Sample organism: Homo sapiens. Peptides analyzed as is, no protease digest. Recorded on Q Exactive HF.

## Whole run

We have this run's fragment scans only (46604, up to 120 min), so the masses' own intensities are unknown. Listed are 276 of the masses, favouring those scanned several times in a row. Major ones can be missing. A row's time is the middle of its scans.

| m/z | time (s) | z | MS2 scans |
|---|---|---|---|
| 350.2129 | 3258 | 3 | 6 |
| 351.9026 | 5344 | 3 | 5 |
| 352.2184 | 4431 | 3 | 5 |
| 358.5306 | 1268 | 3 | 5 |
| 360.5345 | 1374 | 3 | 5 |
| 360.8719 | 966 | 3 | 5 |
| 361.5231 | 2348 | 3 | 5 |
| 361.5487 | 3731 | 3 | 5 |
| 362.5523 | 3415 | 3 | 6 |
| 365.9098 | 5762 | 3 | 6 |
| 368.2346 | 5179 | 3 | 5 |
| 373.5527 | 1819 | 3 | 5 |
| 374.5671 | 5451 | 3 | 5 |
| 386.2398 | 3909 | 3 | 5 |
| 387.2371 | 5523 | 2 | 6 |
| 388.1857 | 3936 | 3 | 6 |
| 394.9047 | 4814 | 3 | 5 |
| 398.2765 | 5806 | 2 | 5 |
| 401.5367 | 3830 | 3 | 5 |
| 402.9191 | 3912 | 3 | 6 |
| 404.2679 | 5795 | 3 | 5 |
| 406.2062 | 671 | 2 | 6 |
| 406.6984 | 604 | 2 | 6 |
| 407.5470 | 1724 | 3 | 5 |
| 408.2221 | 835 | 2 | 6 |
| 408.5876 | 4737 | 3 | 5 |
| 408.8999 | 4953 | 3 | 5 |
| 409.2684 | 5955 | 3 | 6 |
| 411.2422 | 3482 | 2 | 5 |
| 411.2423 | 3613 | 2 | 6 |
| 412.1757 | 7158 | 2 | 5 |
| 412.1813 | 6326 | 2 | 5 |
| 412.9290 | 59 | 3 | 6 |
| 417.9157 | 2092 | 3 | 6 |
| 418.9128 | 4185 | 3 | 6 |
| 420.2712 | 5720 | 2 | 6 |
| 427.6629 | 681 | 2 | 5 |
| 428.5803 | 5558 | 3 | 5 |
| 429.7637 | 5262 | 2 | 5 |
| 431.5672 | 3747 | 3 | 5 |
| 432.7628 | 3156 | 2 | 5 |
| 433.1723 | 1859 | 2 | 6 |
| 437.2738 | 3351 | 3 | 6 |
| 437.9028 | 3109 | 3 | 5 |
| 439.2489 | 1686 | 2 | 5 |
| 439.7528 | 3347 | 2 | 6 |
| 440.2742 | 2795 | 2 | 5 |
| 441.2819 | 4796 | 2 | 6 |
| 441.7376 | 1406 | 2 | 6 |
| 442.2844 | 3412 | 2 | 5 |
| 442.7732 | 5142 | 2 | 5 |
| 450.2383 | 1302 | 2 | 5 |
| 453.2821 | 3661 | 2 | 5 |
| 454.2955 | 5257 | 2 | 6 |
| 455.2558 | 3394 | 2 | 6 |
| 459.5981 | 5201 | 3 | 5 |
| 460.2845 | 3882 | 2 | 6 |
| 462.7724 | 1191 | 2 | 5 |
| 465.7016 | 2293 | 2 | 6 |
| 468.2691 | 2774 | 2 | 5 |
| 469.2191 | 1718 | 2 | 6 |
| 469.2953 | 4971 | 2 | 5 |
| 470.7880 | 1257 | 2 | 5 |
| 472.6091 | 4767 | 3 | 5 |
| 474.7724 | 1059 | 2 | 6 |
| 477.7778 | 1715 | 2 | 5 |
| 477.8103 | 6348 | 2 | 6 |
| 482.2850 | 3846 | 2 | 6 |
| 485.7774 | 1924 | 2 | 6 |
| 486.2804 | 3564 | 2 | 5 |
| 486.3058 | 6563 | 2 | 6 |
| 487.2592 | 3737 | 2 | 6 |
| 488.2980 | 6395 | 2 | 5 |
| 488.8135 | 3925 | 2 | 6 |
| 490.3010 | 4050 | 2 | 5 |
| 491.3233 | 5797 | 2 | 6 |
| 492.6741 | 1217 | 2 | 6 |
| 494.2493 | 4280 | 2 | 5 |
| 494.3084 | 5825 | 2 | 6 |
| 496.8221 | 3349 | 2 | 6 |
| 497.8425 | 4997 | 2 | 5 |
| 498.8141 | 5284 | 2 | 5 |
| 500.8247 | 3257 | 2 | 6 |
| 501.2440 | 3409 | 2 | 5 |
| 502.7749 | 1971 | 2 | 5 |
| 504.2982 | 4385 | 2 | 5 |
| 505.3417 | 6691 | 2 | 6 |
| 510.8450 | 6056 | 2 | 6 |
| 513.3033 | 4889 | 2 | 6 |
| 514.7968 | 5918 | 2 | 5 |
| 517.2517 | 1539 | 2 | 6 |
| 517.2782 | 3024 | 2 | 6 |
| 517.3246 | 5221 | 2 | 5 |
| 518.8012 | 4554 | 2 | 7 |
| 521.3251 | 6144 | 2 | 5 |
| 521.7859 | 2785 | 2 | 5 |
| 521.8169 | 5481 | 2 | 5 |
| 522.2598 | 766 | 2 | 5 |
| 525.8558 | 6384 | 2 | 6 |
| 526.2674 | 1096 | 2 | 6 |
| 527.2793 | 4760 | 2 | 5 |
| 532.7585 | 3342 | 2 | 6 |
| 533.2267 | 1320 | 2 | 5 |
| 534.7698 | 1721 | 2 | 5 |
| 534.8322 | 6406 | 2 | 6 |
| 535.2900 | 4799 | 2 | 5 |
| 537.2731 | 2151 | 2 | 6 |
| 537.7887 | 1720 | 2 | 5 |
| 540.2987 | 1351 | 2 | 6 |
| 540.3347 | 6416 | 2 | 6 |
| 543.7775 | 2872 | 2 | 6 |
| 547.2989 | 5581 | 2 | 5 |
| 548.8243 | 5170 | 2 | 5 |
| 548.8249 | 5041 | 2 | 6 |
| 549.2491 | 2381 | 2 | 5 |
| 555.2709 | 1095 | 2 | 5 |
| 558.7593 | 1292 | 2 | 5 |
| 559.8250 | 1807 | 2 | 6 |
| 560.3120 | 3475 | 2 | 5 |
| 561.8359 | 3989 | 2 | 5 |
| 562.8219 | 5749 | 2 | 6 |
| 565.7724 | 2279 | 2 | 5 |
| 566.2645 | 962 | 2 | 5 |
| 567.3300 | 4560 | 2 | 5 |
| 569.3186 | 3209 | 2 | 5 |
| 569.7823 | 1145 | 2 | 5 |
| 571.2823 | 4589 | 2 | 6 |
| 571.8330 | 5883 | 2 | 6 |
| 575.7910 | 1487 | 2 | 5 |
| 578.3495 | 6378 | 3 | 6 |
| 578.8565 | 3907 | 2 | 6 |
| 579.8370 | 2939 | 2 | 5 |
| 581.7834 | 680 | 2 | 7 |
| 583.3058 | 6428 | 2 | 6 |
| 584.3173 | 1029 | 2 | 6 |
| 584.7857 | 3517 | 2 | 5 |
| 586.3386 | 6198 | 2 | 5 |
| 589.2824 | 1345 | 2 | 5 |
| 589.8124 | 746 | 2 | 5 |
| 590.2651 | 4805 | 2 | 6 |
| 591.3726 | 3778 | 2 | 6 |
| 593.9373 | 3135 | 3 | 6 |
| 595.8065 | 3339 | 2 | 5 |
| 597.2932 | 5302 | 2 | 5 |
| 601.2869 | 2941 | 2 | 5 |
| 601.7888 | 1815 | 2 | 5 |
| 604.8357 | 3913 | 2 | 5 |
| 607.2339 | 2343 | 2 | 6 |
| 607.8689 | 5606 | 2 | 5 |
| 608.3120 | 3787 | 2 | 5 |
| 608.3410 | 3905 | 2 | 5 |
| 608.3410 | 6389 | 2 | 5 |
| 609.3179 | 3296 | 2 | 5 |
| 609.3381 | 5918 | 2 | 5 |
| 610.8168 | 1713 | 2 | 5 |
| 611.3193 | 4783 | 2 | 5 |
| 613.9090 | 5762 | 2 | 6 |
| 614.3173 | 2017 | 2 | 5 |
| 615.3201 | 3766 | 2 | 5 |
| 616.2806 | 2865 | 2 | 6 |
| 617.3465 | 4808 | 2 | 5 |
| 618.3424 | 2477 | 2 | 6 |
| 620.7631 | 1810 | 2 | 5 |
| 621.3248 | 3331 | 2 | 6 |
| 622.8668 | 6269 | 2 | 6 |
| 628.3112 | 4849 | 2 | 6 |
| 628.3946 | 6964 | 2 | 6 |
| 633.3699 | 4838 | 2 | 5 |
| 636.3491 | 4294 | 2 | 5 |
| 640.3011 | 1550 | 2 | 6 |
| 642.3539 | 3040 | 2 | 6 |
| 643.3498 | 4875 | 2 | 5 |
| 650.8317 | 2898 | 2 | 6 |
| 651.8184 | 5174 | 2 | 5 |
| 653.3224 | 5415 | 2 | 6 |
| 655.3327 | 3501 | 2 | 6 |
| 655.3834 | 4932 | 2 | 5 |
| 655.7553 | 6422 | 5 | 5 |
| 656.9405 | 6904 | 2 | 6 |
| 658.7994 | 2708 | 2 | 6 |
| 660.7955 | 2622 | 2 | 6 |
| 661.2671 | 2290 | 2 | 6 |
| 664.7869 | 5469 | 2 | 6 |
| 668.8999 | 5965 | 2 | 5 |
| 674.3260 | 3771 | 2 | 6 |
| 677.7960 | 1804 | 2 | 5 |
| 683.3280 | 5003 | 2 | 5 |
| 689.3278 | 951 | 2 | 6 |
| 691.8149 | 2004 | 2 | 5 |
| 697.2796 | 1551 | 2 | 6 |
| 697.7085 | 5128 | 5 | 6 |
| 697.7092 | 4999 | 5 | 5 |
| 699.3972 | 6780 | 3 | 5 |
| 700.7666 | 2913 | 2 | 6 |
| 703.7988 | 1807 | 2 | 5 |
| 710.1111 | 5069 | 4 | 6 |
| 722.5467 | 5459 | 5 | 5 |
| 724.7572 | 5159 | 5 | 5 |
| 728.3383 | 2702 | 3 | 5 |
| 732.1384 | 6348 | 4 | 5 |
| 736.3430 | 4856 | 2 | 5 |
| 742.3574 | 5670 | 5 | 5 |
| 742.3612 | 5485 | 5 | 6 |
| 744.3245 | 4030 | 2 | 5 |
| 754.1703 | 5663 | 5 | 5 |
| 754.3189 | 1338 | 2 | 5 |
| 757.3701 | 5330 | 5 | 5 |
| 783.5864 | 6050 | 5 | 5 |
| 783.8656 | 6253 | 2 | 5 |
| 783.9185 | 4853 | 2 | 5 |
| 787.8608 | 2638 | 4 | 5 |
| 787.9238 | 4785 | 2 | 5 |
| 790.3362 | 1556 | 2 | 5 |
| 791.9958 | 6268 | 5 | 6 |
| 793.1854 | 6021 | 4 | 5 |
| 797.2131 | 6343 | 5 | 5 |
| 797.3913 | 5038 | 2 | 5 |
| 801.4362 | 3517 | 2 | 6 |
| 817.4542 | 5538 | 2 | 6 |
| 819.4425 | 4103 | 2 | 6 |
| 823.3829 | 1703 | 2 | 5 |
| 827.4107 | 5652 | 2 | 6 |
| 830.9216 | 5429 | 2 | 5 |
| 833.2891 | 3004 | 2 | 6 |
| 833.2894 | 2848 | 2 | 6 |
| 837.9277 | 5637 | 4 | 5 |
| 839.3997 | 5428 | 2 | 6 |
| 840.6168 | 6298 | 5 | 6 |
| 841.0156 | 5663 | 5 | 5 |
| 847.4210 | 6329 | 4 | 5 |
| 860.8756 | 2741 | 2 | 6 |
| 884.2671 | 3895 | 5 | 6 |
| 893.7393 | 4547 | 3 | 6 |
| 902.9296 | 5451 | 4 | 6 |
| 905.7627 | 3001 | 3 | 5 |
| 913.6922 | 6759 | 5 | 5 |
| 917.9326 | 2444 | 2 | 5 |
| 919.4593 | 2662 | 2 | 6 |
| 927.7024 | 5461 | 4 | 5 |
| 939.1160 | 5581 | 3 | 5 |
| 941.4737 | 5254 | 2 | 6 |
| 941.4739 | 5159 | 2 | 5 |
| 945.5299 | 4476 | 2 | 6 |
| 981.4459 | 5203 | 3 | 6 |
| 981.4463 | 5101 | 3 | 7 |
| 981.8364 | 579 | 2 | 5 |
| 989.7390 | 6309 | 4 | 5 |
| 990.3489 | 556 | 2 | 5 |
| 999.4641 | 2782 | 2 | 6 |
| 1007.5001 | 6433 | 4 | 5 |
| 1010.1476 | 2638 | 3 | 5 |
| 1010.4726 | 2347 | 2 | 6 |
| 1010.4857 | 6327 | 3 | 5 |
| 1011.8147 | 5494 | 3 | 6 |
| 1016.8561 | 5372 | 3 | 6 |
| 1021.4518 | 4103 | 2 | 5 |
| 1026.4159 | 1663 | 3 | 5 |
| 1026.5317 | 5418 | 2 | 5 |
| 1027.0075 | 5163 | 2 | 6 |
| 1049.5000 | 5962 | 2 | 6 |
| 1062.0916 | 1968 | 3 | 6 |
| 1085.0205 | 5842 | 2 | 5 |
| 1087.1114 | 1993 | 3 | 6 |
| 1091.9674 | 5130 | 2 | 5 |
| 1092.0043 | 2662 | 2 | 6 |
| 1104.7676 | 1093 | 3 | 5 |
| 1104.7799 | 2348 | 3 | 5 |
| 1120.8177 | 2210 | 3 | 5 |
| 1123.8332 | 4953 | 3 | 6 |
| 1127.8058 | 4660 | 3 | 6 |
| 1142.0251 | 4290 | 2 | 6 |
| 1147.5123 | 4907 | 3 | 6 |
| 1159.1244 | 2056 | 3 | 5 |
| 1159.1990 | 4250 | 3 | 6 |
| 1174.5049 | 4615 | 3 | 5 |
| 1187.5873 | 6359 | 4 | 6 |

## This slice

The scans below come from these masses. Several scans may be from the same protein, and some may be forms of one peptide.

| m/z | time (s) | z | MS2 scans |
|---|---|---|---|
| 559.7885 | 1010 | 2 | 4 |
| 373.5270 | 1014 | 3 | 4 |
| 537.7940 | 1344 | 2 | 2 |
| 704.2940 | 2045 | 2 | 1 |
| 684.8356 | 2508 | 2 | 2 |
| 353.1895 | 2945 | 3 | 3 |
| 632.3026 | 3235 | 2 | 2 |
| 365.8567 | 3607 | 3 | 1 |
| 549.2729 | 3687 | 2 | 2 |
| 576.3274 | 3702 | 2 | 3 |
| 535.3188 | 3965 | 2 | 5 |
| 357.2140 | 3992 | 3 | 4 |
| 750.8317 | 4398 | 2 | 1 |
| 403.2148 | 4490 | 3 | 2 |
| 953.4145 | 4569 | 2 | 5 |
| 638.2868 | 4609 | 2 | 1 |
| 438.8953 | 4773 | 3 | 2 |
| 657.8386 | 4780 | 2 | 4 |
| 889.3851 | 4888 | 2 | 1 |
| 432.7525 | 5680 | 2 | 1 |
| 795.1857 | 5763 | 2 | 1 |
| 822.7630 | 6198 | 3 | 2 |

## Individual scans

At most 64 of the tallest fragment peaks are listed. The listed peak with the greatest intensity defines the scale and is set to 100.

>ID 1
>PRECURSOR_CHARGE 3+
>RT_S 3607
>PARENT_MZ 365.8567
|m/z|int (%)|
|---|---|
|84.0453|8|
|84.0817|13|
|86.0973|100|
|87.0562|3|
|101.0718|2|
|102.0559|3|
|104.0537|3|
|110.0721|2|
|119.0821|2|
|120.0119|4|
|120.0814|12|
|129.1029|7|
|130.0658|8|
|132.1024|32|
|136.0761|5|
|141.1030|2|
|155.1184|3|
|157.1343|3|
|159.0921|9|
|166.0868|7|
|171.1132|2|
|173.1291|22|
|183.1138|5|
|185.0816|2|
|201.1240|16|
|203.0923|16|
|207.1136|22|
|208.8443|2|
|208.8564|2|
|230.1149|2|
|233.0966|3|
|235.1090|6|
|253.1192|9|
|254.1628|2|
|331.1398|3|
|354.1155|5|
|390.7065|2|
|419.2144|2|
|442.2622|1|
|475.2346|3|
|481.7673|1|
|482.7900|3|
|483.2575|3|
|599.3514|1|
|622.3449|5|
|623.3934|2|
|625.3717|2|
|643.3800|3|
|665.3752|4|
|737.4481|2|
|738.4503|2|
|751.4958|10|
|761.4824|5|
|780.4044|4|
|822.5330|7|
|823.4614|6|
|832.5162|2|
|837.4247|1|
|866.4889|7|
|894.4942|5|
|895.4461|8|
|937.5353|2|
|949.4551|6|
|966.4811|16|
Labelled peaks:
132.1024 → y1 +L
235.1090 → y2 +C
780.4044 → y7
390.7065 → y7++
895.4461 → y8 +D
201.1240 → b2 +TV
183.1138 → b2-H2O
173.1291 → a2
84.0817 → Imm-K-NH3
86.0973 → Imm-L/I
104.0537 → Imm-M
Putative IDs: {"TVDAM[Oxidation]KKACL": 0.90}
Source protein: Inactive ubiquitin carboxyl-terminal hydrolase 17-like protein 7 (USP17L7, P0C7H9) (or a close relative)

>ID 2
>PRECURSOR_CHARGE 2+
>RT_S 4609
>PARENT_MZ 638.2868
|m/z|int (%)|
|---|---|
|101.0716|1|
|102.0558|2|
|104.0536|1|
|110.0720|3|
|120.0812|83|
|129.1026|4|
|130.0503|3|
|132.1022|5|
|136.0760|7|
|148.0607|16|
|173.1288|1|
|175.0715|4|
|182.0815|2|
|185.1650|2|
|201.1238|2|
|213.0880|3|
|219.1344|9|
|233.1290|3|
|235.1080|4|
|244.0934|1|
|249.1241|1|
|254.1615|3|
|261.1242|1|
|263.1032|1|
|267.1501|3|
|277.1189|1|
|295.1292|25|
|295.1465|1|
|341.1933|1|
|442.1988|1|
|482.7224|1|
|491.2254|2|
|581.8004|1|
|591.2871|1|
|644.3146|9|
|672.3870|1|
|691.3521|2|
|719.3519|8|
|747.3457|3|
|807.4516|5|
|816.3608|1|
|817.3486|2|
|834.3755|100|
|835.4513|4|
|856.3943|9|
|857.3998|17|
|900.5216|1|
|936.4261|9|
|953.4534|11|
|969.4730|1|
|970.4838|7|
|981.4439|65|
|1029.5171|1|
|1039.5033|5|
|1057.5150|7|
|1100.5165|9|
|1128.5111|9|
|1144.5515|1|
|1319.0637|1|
Labelled peaks:
148.0607 → y1 +E
295.1292 → y2 +F
442.1988 → y3 +F
341.1933 → b3 +SPR
591.2871 → b5 +SY
719.3519 → b6 +Q
834.3755 → b7 +D
981.4439 → b8 +F
491.2254 → b8++
1128.5111 → b9 +F
130.0503 → y1-H2O
277.1189 → y2-H2O
816.3608 → b7-H2O
817.3486 → b7-NH3
691.3521 → a6
953.4534 → a8
1100.5165 → a9
235.1080 → internal-DF-CO
244.0934 → internal-QD
254.1615 → internal-PR
263.1032 → internal-DF
267.1501 → internal-FF-CO
295.1465 → internal-FF
747.3457 → internal-PRSYQD
101.0716 → Imm-Q
102.0558 → Imm-E
120.0812 → Imm-F
136.0760 → Imm-Y
Putative IDs: {"SPRSYQDFFE": 0.99}
Source protein: Cyclic AMP-dependent transcription factor ATF-6 alpha (ATF6, P18850)

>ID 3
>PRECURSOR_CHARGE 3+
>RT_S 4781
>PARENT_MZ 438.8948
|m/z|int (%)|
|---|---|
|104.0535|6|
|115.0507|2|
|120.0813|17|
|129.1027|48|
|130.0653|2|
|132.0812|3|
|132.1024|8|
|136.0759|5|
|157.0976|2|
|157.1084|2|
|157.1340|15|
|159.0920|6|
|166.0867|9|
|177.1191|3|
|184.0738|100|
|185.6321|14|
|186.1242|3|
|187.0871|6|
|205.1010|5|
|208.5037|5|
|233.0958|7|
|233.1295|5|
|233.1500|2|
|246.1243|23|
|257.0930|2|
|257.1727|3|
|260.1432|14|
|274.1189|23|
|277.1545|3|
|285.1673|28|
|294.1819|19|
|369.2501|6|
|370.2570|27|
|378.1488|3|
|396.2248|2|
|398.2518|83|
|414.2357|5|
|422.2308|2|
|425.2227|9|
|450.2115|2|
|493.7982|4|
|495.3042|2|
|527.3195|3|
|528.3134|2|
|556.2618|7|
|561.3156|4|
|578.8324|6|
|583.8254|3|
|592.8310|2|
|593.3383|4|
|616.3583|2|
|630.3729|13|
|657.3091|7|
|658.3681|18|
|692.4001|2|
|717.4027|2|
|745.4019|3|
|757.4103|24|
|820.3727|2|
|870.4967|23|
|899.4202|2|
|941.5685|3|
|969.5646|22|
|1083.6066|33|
Labelled peaks:
166.0867 → y1 +F
294.1819 → y2 +K
425.2227 → y3 +M
556.2618 → y4 +M
657.3091 → y5 +T
820.3727 → y6 +Y
285.1673 → b2 +RQ
398.2518 → b3 +I
495.3042 → b4 +P
658.3681 → b5 +Y
277.1545 → y2-NH3
899.4202 → y7-H2O
450.2115 → y7-H2O++
257.1727 → a2
370.2570 → a3
630.3729 → a5
104.0535 → Imm-M
120.0813 → Imm-F
136.0759 → Imm-Y
Putative IDs: {"RQIPYTMMKF": 0.99}
Source protein: Solute carrier family 25 member 3 (SLC25A3, Q00325)

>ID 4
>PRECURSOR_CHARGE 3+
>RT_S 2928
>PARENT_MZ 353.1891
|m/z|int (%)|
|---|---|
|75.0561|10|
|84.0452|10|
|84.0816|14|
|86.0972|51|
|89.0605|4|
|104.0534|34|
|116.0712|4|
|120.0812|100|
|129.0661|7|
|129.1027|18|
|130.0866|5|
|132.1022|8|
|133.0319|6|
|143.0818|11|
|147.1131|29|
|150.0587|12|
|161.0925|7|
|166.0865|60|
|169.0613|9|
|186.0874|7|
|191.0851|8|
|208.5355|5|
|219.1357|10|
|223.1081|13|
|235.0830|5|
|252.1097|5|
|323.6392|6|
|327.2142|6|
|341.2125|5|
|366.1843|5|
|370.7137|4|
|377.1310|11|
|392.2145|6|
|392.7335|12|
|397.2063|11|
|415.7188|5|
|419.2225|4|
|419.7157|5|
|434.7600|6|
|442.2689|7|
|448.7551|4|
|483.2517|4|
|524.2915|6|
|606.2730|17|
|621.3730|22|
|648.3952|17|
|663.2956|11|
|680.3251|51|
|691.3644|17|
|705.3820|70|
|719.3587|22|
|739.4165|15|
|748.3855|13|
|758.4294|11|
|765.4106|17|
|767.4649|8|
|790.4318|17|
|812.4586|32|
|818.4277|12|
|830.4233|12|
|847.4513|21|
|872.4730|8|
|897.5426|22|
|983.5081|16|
Labelled peaks:
166.0865 → y1 +F
621.3730 → y5
758.4294 → y6 +H
872.4730 → y7 +N
186.0874 → b2 +GQ
680.3251 → b6
397.2063 → b7++ +I
370.7137 → y6-H2O++
983.5081 → y8-NH3
169.0613 → b2-NH3
663.2956 → b6-NH3
84.0452 → Imm-Q-NH3
86.0972 → Imm-L/I
120.0812 → Imm-F
Putative IDs: {"GQNHSRIVF": 0.99}
Source protein: Gem-associated protein 5 (GEMIN5, Q8TEQ6)

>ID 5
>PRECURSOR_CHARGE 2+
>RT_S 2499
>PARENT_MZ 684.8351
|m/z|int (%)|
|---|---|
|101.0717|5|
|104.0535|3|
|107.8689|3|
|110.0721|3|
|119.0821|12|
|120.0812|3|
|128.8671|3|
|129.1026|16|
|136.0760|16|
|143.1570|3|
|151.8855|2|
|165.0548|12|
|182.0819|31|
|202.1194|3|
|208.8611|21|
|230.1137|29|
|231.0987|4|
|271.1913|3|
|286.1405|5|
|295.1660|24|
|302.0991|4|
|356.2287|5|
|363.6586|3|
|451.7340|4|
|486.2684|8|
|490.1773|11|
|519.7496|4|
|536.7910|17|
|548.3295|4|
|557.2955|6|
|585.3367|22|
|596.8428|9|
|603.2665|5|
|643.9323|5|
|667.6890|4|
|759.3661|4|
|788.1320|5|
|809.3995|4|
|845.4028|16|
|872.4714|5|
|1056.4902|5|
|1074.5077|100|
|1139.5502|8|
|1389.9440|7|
Labelled peaks:
182.0819 → y1 +Y
295.1660 → y2 +L
1139.5502 → y10
230.1137 → b2 +TQ
486.2684 → b4 +KQ
585.3367 → b5 +V
451.7340 → b8++ +STE
1074.5077 → b10 +GD
1056.4902 → b10-H2O
202.1194 → a2
231.0987 → internal-TE
286.1405 → internal-GDL
302.0991 → internal-EGD
356.2287 → internal-KQV
101.0717 → Imm-Q
136.0760 → Imm-Y
Putative IDs: {"TQKQVSTEGDLY": 0.99}
Source protein: Zinc finger protein 543 (ZNF543, Q08ER8)

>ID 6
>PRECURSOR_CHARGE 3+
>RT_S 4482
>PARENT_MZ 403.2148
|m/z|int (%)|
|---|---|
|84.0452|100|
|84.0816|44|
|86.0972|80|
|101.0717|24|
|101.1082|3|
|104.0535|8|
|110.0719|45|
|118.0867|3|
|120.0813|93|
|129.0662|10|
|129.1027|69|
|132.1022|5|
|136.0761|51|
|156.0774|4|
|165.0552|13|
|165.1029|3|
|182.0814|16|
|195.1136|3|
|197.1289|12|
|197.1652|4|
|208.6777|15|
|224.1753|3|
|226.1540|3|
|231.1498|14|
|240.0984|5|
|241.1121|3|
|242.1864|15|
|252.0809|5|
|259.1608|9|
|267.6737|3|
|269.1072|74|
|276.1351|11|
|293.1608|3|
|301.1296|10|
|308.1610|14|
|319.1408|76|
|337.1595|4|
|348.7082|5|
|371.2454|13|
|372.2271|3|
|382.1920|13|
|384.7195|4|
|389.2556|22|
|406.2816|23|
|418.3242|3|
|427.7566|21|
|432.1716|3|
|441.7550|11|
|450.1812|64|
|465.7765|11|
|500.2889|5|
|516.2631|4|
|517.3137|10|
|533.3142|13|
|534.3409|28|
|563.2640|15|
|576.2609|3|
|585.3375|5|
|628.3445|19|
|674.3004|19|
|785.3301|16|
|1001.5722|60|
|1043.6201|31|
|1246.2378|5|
Labelled peaks:
182.0814 → y1 +Y
319.1408 → y2 +H
450.1812 → y3 +M
563.2640 → y4 +I
242.1864 → b2 +KL
389.2556 → b3 +F
517.3137 → b4 +Q
259.1608 → b4++
301.1296 → y2-H2O
432.1716 → y3-H2O
674.3004 → y5-NH3
224.1753 → b2-H2O
371.2454 → b3-H2O
372.2271 → b3-NH3
500.2889 → b4-NH3
628.3445 → b5-NH3
101.1082 → a1
241.1121 → internal-MH-CO
269.1072 → internal-MH
276.1351 → internal-FQ
382.1920 → internal-IMH
84.0452 → Imm-Q-NH3
84.0816 → Imm-K-NH3
86.0972 → Imm-L/I
101.0717 → Imm-Q
104.0535 → Imm-M
110.0719 → Imm-H
120.0813 → Imm-F
136.0761 → Imm-Y
Putative IDs: {"KLFQQIMHY": 0.99}
Source protein: Vacuolar protein sorting-associated protein 11 homolog (VPS11, Q9H270)

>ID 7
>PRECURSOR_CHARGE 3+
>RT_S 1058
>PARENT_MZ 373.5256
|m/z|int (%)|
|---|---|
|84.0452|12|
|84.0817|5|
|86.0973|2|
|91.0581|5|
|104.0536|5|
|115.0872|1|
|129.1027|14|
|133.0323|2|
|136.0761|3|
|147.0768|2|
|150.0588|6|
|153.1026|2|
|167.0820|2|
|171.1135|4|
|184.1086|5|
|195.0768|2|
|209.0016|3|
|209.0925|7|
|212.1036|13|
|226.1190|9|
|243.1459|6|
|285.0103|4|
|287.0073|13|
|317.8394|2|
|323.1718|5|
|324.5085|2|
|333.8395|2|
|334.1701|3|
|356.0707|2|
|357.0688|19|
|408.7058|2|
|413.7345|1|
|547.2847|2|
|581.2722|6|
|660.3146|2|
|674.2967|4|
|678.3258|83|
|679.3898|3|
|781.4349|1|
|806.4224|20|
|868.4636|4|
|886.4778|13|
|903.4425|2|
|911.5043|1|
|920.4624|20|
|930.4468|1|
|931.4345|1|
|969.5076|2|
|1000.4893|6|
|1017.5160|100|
Labelled peaks:
150.0588 → y1 +M
581.2722 → y5
678.3258 → y6 +P
806.4224 → y7 +K
920.4624 → y8 +N
1017.5160 → y9 +P
781.4349 → b7
969.5076 → b9 +TS
660.3146 → y6-H2O
903.4425 → y8-NH3
1000.4893 → y9-NH3
171.1135 → a2
184.1086 → internal-PN-CO
212.1036 → internal-PN
243.1459 → internal-NK
84.0817 → Imm-K-NH3
104.0536 → Imm-M
Putative IDs: {"TPNKPSRTSM": 0.99}
Source protein: Sarcoplasmic/endoplasmic reticulum calcium ATPase 2 (ATP2A2, P16615)

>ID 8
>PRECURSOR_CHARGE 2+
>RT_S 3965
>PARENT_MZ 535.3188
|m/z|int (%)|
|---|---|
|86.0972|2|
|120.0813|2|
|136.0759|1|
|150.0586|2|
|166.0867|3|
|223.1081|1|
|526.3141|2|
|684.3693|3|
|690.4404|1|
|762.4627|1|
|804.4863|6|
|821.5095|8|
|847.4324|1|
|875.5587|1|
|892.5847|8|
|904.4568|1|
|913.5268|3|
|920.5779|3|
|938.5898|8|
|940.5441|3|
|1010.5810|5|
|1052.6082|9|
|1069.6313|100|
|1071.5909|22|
Labelled peaks:
150.0586 → y1 +M
913.5268 → y8
821.5095 → b7
920.5779 → b8 +V
690.4404 → b6-NH3
804.4863 → b7-NH3
892.5847 → a8
526.3141 → p-H2O++
1069.6313 → p
86.0972 → Imm-L/I
Putative IDs: {"RPRLALNVM": 0.90}
Source protein: Lipid scramblase CLPTM1L (CLPTM1L, Q96KA5)

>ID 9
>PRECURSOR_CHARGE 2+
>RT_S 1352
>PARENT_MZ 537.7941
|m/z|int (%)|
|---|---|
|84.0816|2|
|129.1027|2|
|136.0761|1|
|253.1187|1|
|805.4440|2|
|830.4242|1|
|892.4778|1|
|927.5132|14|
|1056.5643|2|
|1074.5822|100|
Labelled peaks:
253.1187 → y2 +SF
830.4242 → y7-NH3
805.4440 → b7-NH3
892.4778 → b8-NH3
1074.5822 → p
Putative IDs: {"VQRRPGQSF": 0.60, "none of these": 0.40}
Source protein: Pumilio homolog 1 (PUM1, Q14671), if the peptide is right

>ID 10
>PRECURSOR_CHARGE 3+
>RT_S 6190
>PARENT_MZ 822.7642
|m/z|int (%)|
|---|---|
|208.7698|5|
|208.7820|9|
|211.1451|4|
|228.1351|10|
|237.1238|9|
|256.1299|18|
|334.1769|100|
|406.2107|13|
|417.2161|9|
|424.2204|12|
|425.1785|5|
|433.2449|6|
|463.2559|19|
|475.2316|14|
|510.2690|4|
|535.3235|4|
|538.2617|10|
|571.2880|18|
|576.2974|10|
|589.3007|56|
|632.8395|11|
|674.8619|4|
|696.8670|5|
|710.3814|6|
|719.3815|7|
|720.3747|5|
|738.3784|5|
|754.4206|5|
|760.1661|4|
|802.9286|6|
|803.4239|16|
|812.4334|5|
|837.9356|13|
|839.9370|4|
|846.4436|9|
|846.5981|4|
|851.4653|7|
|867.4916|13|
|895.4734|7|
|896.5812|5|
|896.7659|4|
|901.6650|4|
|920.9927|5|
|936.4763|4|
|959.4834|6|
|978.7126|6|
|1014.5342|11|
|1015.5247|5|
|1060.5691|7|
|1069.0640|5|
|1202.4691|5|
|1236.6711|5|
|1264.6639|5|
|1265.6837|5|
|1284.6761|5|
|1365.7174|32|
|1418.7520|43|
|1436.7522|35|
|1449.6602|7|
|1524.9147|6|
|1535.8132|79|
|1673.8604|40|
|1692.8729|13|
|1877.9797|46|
Labelled peaks:
237.1238 → y2 +AF
334.1769 → y3 +P
589.3007 → y6 +PGT
425.1785 → b4
538.2617 → b5 +L
738.3784 → b7 +SL
851.4653 → b8 +L
1014.5342 → b9 +Y
576.2974 → b10++ +H
1264.6639 → b11 +L
632.8395 → b11++
1365.7174 → b12 +T
1436.7522 → b13 +A
1535.8132 → b14 +V
1877.9797 → b18
417.2161 → y4-H2O
571.2880 → y6-H2O
720.3747 → b7-H2O
1418.7520 → b13-H2O
802.9286 → b15-H2O++
846.4436 → b16-H2O++
510.2690 → a5
710.3814 → a7
1236.6711 → a11
256.1299 → internal-SPA
424.2204 → internal-PAPGT
Putative IDs: {"AESHLSLLYHLTAVSSPAPGTPAF": 0.99}
Source protein: IgG receptor FcRn large subunit p51 (FCGRT, P55899)

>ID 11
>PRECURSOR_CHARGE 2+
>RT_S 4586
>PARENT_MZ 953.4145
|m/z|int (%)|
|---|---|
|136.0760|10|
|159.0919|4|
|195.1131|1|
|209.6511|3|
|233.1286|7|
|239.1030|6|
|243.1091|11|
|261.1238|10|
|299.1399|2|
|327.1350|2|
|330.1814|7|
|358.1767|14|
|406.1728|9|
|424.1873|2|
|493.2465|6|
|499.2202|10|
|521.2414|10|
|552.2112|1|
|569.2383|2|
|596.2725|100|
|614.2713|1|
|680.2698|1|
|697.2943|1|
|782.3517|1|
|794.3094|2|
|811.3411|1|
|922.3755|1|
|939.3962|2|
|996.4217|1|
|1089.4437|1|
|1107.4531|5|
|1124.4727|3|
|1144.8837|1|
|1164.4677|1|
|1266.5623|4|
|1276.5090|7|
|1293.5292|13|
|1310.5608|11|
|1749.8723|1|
Labelled peaks:
239.1030 → y2 +YG
499.2202 → y4 +PY
596.2725 → y5 +P
782.3517 → y6 +W
243.1091 → b2 +NQ
406.1728 → b3 +Y
569.2383 → b4 +Y
697.2943 → b5 +Q
811.3411 → b6 +N
939.3962 → b7 +Q
996.4217 → b8 +G
1124.4727 → b9 +Q
1310.5608 → b10 +W
552.2112 → b4-NH3
680.2698 → b5-NH3
794.3094 → b6-NH3
922.3755 → b7-NH3
1107.4531 → b9-NH3
1293.5292 → b10-NH3
195.1131 → internal-PP
233.1286 → internal-PY-CO
261.1238 → internal-PY
299.1399 → internal-YY-CO
327.1350 → internal-YY
358.1767 → internal-PPY
424.1873 → internal-PYY
521.2414 → internal-PPYY
136.0760 → Imm-Y
159.0919 → Imm-W
Putative IDs: {"NQYYQNQGQWPPYYG": 0.99}
Source protein: Heterogeneous nuclear ribonucleoprotein U-like protein 1 (HNRNPUL1, Q9BUJ2)

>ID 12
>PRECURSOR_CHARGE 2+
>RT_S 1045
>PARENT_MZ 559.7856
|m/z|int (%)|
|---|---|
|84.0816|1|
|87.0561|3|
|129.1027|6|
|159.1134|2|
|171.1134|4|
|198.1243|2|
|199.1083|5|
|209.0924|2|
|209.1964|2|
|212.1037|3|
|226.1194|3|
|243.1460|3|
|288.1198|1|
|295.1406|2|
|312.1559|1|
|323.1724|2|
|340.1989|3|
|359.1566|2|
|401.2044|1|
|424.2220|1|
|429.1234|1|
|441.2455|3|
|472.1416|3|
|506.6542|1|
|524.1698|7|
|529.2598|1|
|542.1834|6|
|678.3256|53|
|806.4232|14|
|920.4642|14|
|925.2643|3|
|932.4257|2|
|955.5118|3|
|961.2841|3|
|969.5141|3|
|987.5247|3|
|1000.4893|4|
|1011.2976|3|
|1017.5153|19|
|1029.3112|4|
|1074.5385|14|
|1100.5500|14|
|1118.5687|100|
The same neutral mass as scan 7, in a different charge state and at about the same time. Shared peaks include that scan's b9, y6, y7, y8 and y9.
Labelled peaks:
678.3256 → y6
806.4232 → y7 +K
920.4642 → y8 +N
1017.5153 → y9 +P
199.1083 → b2 +TP
441.2455 → b4 +NK
969.5141 → b9
1000.4893 → y9-NH3
295.1406 → b3-H2O
424.2220 → b4-NH3
171.1134 → a2
1118.5687 → p
340.1989 → internal-PNK
84.0816 → Imm-K-NH3
87.0561 → Imm-N
Putative IDs: {"TPNKPSRTSM": 0.99}
Source protein: Sarcoplasmic/endoplasmic reticulum calcium ATPase 2 (ATP2A2, P16615)

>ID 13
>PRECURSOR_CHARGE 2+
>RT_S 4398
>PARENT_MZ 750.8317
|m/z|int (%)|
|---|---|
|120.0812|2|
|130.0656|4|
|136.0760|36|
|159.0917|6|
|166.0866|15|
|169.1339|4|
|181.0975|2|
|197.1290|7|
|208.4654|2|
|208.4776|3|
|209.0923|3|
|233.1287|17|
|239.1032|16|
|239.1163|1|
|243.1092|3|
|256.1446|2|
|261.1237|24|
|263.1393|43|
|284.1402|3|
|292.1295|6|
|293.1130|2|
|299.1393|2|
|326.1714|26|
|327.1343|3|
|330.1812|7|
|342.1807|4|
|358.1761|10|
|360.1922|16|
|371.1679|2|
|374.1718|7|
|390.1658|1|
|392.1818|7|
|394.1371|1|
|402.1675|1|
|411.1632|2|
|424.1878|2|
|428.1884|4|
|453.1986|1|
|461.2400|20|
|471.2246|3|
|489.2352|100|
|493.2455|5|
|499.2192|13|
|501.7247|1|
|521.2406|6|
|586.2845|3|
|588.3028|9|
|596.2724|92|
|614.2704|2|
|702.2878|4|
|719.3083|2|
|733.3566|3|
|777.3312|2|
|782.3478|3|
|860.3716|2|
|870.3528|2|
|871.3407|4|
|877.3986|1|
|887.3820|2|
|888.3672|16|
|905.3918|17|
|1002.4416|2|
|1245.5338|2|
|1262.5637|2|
Relative to scan 11, this peptide measures about 405.17 Da lighter. Shared peaks include that scan's y2, y4, y5 and y6. Shifted by that mass: that scan's b5 to 292.1295 (b2 here), b9 to 719.3083 (b6 here), b10 to 905.3918 (b7 here).
Labelled peaks:
239.1032 → y2 +YG
402.1675 → y3 +Y
499.2192 → y4 +P
596.2724 → y5 +P
782.3478 → y6 +W
292.1295 → b2 +YQ
719.3083 → b6
905.3918 → b7 +W
1002.4416 → b8 +P
1262.5637 → b10 +PY
702.2878 → b6-NH3
887.3820 → b7-H2O
888.3672 → b7-NH3
1245.5338 → b10-NH3
877.3986 → a7
358.1761 → internal-PPY
371.1679 → internal-QNQ
424.1878 → internal-PYY
428.1884 → internal-QNQG
521.2406 → internal-PPYY
136.0760 → Imm-Y
159.0917 → Imm-W
Putative IDs: {"YQNQGQWPPYYG": 0.99}
Source protein: Heterogeneous nuclear ribonucleoprotein U-like protein 1 (HNRNPUL1, Q9BUJ2)

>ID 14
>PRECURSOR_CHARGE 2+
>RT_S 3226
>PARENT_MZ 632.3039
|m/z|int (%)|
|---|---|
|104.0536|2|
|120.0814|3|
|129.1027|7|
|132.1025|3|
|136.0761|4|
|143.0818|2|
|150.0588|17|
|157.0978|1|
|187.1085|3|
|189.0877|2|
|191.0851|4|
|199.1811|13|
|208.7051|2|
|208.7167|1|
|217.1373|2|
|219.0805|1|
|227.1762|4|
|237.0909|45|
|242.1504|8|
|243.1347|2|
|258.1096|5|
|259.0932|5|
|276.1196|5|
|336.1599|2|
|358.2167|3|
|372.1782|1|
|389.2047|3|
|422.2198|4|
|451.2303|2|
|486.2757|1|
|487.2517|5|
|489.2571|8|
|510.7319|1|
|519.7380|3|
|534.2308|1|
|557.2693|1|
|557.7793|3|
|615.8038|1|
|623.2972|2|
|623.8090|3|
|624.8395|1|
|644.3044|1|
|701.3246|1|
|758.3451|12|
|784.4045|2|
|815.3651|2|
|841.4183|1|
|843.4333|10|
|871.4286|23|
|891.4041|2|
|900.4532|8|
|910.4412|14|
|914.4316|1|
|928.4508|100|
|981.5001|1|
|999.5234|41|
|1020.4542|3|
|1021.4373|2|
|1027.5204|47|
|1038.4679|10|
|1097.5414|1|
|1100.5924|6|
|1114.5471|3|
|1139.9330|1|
Labelled peaks:
150.0588 → y1 +M
237.0909 → y2 +S
336.1599 → y3 +V
557.2693 → b5
644.3044 → b6 +S
701.3246 → b7 +G
758.3451 → b8 +G
871.4286 → b9 +L
928.4508 → b10 +G
1027.5204 → b11 +V
1114.5471 → b12 +S
557.7793 → b12++
219.0805 → y2-H2O
910.4412 → b10-H2O
157.0978 → a2
843.4333 → a9
900.4532 → a10
999.5234 → a11
623.2972 → p-H2O++
187.1085 → internal-VS
104.0536 → Imm-M
Putative IDs: {"SPRSESGGLGVSM": 0.99}
Source protein: Pumilio homolog 1 (PUM1, Q14671) (or a close relative)

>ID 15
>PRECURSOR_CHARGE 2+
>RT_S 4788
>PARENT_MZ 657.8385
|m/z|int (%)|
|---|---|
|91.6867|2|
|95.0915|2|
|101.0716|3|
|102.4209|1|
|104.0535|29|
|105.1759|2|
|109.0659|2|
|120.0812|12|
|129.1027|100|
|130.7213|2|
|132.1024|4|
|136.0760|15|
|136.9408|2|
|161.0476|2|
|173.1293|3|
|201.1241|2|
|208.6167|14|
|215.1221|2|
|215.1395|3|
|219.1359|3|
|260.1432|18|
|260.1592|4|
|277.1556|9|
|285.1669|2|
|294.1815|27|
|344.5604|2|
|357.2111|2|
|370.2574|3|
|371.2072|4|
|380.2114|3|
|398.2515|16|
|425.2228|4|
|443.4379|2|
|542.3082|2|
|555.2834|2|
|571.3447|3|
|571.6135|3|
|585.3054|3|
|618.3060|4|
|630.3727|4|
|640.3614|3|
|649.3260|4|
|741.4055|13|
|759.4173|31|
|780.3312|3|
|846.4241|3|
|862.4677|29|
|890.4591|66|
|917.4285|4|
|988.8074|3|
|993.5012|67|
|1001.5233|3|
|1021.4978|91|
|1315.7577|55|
The same neutral mass as scan 3, in a different charge state and at about the same time. The peaks in common include that scan's b2, b3, y2 and y3.
Labelled peaks:
294.1815 → y2 +KF
425.2228 → y3 +M
917.4285 → y7
285.1669 → b2 +RQ
398.2515 → b3 +I
759.4173 → b6 +PYT
380.2114 → b6++
890.4591 → b7 +M
1021.4978 → b8 +M
277.1556 → y2-NH3
640.3614 → b5-H2O
741.4055 → b6-H2O
371.2072 → b6-H2O++
370.2574 → a3
862.4677 → a7
993.5012 → a8
649.3260 → p-NH3++
260.1432 → internal-MK
101.0716 → Imm-Q
104.0535 → Imm-M
120.0812 → Imm-F
136.0760 → Imm-Y
Putative IDs: {"RQIPYTMMKF": 0.99}
Source protein: Solute carrier family 25 member 3 (SLC25A3, Q00325)

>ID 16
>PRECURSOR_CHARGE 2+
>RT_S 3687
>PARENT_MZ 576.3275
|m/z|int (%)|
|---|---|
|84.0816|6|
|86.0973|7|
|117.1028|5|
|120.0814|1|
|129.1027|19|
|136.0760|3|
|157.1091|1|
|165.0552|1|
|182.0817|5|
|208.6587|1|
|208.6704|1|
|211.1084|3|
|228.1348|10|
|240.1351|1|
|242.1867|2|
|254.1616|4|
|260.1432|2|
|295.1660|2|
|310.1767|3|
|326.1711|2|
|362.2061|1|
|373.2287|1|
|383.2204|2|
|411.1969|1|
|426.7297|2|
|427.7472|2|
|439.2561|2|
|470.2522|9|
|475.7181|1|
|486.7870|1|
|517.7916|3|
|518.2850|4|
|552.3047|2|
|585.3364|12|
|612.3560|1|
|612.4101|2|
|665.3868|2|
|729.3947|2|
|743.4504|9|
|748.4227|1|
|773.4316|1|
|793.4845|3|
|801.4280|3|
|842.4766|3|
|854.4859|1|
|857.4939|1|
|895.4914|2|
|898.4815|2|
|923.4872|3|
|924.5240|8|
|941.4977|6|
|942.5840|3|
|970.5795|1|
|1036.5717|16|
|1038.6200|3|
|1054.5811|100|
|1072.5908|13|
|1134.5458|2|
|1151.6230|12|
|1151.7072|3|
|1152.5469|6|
Labelled peaks:
182.0817 → y1 +Y
295.1660 → y2 +L
552.3047 → y4 +KE
665.3868 → y5 +I
793.4845 → y6 +K
924.5240 → y7 +M
228.1348 → b2 +VQ
857.4939 → b7
970.5795 → b8 +L
517.7916 → y8-H2O++
518.2850 → y8-NH3++
211.1084 → b2-NH3
942.5840 → a8
84.0816 → Imm-K-NH3
86.0973 → Imm-L/I
136.0760 → Imm-Y
Putative IDs: {"VQMKIKELY": 0.99}
Source protein: E3 SUMO-protein ligase PIAS1 (PIAS1, O75925) (or a close relative)
Probable co-eluting peptide: KQFPEVIKY (2+, m/z 576.33): y2 310.1767, b6 729.3947, y6 748.4227, b7 842.4766, y7 895.4914

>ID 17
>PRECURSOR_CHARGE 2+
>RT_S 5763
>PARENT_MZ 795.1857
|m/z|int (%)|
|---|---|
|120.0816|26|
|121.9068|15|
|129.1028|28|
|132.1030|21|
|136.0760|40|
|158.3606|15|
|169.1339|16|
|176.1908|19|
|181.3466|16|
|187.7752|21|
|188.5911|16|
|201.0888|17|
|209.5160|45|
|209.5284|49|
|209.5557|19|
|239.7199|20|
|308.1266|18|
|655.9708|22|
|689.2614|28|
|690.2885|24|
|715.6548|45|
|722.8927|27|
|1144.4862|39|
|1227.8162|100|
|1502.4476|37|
Labelled peaks: none
Putative IDs: unassigned

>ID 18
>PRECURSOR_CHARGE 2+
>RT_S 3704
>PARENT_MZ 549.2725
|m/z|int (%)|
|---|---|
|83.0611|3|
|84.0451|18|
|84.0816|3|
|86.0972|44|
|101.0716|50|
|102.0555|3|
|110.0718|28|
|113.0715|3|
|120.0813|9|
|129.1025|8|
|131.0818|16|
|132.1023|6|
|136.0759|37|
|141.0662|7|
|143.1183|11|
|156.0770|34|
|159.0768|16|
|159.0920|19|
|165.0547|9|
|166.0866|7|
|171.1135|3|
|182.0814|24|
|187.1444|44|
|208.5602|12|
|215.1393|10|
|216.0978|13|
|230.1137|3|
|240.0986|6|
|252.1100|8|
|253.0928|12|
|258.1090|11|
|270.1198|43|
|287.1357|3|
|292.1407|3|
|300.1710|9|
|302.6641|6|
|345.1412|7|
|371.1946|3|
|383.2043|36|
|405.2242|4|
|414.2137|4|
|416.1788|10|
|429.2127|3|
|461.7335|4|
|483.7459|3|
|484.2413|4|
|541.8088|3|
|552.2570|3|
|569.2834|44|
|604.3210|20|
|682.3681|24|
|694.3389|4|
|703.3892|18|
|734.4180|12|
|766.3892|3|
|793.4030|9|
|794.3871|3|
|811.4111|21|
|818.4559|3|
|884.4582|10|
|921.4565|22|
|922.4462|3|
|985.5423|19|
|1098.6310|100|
Labelled peaks:
156.0770 → y1 +H
270.1198 → y2 +N
383.2043 → y3 +L
569.2834 → y4 +W
682.3681 → y5 +L
811.4111 → y6 +E
159.0768 → b2 +AS
287.1357 → b3 +Q
416.1788 → b4 +E
252.1100 → y2-H2O
253.0928 → y2-NH3
552.2570 → y4-NH3
793.4030 → y6-H2O
794.3871 → y6-NH3
921.4565 → y7-H2O
922.4462 → y7-NH3
141.0662 → b2-H2O
131.0818 → a2
216.0978 → internal-SQ
230.1137 → internal-QE-CO
240.0986 → internal-QE-H2O
258.1090 → internal-QE
300.1710 → internal-LW
345.1412 → internal-SQE
371.1946 → internal-QEL
414.2137 → internal-WLN
429.2127 → internal-ELW
84.0451 → Imm-E-H2O
86.0972 → Imm-L/I
101.0716 → Imm-Q
102.0555 → Imm-E
110.0718 → Imm-H
159.0920 → Imm-W
Putative IDs: {"ASQELWLNH": 0.99}
Source protein: Zinc finger protein 574 (ZNF574, Q6ZN55)

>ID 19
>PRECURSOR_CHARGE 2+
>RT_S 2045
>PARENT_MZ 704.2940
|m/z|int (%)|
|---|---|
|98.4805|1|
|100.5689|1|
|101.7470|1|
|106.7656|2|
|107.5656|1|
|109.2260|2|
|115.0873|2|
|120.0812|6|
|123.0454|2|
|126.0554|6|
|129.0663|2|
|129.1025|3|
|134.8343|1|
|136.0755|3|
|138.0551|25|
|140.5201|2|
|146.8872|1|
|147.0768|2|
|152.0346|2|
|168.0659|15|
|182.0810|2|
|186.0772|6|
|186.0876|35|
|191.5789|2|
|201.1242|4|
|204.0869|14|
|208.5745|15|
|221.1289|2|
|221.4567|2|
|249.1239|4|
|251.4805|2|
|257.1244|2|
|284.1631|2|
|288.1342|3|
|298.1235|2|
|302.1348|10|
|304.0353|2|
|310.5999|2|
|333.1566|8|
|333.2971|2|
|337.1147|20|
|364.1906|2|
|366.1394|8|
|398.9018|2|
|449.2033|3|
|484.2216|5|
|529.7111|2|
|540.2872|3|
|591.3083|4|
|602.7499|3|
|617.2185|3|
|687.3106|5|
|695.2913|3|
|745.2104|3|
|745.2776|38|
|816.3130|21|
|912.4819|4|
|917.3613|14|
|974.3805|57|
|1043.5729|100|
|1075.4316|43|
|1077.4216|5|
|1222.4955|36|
Labelled peaks: none
Putative IDs: no reliable match

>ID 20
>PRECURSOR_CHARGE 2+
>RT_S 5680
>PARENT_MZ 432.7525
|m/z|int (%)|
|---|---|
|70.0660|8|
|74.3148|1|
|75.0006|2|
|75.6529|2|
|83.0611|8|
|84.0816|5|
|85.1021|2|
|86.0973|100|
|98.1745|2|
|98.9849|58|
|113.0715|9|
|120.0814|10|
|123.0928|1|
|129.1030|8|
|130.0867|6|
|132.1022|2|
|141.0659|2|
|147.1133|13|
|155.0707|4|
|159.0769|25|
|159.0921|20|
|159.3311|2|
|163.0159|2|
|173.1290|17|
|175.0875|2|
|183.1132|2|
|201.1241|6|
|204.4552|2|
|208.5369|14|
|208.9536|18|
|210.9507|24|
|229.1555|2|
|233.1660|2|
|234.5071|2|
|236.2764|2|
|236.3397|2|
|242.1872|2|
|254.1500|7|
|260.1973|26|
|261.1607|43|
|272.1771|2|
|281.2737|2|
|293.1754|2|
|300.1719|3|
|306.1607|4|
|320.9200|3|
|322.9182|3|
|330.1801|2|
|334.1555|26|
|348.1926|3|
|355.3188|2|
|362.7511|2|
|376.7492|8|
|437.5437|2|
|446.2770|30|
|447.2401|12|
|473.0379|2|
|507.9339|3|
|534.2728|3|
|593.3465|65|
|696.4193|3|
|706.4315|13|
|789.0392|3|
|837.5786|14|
Labelled peaks: none
Putative IDs: unidentified

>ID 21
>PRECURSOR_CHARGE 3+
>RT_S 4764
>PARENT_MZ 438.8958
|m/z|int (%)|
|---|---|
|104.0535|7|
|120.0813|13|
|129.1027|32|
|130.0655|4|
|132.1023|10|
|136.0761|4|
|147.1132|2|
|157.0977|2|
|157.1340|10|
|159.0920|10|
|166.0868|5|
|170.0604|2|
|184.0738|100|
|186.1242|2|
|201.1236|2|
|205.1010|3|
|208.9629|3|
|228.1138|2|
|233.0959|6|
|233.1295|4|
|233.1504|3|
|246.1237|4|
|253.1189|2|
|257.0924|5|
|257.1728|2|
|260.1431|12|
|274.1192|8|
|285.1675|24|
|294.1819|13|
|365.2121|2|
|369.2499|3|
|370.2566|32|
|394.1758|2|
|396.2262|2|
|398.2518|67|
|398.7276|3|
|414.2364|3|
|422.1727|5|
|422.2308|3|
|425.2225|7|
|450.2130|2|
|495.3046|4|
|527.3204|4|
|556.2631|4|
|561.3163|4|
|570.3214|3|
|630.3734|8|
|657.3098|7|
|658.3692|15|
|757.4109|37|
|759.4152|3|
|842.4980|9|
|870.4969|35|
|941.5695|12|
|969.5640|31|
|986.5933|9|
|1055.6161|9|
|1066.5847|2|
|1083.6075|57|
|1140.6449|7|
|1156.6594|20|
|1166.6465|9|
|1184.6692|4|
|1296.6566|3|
The same precursor as scan 3 and at about the same time. Shared peaks include scan 3's b3, b4, b5, y1, y2, y3, y4 and y5.
Labelled peaks:
166.0868 → y1 +F
294.1819 → y2 +K
425.2225 → y3 +M
556.2631 → y4 +M
657.3098 → y5 +T
285.1675 → b2 +RQ
398.2518 → b3 +I
495.3046 → b4 +P
658.3692 → b5 +Y
759.4152 → b6 +T
450.2130 → y7-H2O++
257.1728 → a2
370.2566 → a3
630.3734 → a5
104.0535 → Imm-M
120.0813 → Imm-F
136.0761 → Imm-Y
Putative IDs: {"RQIPYTMMKF": 0.99}
Source protein: Solute carrier family 25 member 3 (SLC25A3, Q00325)

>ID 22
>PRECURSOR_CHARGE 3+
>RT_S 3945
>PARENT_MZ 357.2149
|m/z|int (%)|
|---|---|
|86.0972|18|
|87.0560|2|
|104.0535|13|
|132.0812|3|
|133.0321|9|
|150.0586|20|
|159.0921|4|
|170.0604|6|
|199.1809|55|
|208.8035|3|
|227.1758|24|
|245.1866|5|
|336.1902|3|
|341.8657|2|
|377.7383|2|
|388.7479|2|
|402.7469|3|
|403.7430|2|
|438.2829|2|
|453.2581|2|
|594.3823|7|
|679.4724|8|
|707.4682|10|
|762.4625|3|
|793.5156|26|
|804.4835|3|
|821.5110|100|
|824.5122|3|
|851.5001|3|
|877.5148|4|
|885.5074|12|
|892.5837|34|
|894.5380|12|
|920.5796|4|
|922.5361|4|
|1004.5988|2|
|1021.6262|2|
The same neutral mass as scan 8, at another charge and at about the same time. Shared peaks include that scan's b7, b8 and y1.
Labelled peaks:
150.0586 → y1 +M
594.3823 → b5
707.4682 → b6 +L
821.5110 → b7 +N
920.5796 → b8 +V
804.4835 → b7-NH3
402.7469 → b7-NH3++
679.4724 → a6
793.5156 → a7
892.5837 → a8
438.2829 → internal-PRLA
86.0972 → Imm-L/I
87.0560 → Imm-N
104.0535 → Imm-M
Putative IDs: {"RPRLALNVM": 0.99}
Source protein: Lipid scramblase CLPTM1L (CLPTM1L, Q96KA5)

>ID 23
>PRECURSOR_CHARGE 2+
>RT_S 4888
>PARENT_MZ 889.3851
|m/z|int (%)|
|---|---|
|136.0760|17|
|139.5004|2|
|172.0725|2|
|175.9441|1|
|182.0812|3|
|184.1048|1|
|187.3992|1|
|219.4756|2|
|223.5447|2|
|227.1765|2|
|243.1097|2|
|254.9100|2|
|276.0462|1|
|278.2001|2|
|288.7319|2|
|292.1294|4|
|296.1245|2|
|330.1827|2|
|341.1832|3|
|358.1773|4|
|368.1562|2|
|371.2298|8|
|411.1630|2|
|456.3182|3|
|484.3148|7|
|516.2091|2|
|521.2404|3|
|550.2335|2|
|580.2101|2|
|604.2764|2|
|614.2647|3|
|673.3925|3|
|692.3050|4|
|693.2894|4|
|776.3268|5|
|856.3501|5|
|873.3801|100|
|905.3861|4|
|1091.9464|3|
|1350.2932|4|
Against scan 13, this peptide measures about 277.11 Da heavier. Shared peaks include that scan's b2 and b7. Shifted by that mass: scan 13's y2 to 516.2091 (y4 here), y4 to 776.3268 (y6 here), y5 to 873.3801 (y7 here).
Labelled peaks:
182.0812 → y1 +Y
296.1245 → y2 +N
516.2091 → y4 +YG
776.3268 → y6 +PY
873.3801 → y7 +P
292.1294 → b2 +YQ
905.3861 → b7
856.3501 → y7-NH3
172.0725 → internal-GN
243.1097 → internal-QN
358.1773 → internal-PPY
521.2404 → internal-PPYY
692.3050 → internal-PPYYGN
136.0760 → Imm-Y
Putative IDs: {"YQNQGQWPPYYGNY": 0.90}
Source protein: Heterogeneous nuclear ribonucleoprotein U-like protein 1 (HNRNPUL1, Q9BUJ2)

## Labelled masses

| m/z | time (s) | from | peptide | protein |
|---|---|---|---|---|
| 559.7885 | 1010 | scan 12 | TPNKPSRTSM | ATP2A2 |
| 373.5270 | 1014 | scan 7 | TPNKPSRTSM | ATP2A2 |
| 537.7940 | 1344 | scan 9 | VQRRPGQSF (uncertain) | PUM1, if the peptide is right |
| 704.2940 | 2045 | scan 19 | unlabelled | - |
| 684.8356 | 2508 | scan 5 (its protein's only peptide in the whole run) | TQKQVSTEGDLY | ZNF543 (rests on one peptide) |
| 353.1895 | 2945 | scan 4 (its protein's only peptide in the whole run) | GQNHSRIVF | GEMIN5 (rests on one peptide) |
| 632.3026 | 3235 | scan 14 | SPRSESGGLGVSM | PUM1 (or a close relative) |
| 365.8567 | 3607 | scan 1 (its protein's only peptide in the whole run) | TVDAM[Oxidation]KKACL | USP17L7 (or a close relative) (rests on one peptide) |
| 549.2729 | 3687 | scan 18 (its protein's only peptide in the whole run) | ASQELWLNH | ZNF574 (rests on one peptide) |
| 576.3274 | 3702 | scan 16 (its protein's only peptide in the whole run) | VQMKIKELY | PIAS1 (or a close relative) (rests on one peptide) |
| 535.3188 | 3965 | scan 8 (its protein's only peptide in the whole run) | RPRLALNVM | CLPTM1L (rests on one peptide) |
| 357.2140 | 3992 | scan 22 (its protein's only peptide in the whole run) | RPRLALNVM | CLPTM1L (rests on one peptide) |
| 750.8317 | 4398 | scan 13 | YQNQGQWPPYYG | HNRNPUL1 |
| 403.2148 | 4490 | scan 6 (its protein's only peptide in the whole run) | KLFQQIMHY | VPS11 (rests on one peptide) |
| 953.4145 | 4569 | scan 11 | NQYYQNQGQWPPYYG | HNRNPUL1 |
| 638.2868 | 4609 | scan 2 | SPRSYQDFFE | ATF6 |
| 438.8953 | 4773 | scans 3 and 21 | RQIPYTMMKF | SLC25A3 |
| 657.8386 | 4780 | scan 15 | RQIPYTMMKF | SLC25A3 |
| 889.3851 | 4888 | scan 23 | YQNQGQWPPYYGNY | HNRNPUL1 |
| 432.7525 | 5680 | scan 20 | unlabelled | - |
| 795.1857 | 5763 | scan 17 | unlabelled | - |
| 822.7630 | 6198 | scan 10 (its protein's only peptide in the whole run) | AESHLSLLYHLTAVSSPAPGTPAF | FCGRT (rests on one peptide) |

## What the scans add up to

- Scans 11, 13 and 23: 3 peptides of Heterogeneous nuclear ribonucleoprotein U-like protein 1 (HNRNPUL1, Q9BUJ2). These scans cover residues 824-840 of its 856 residues.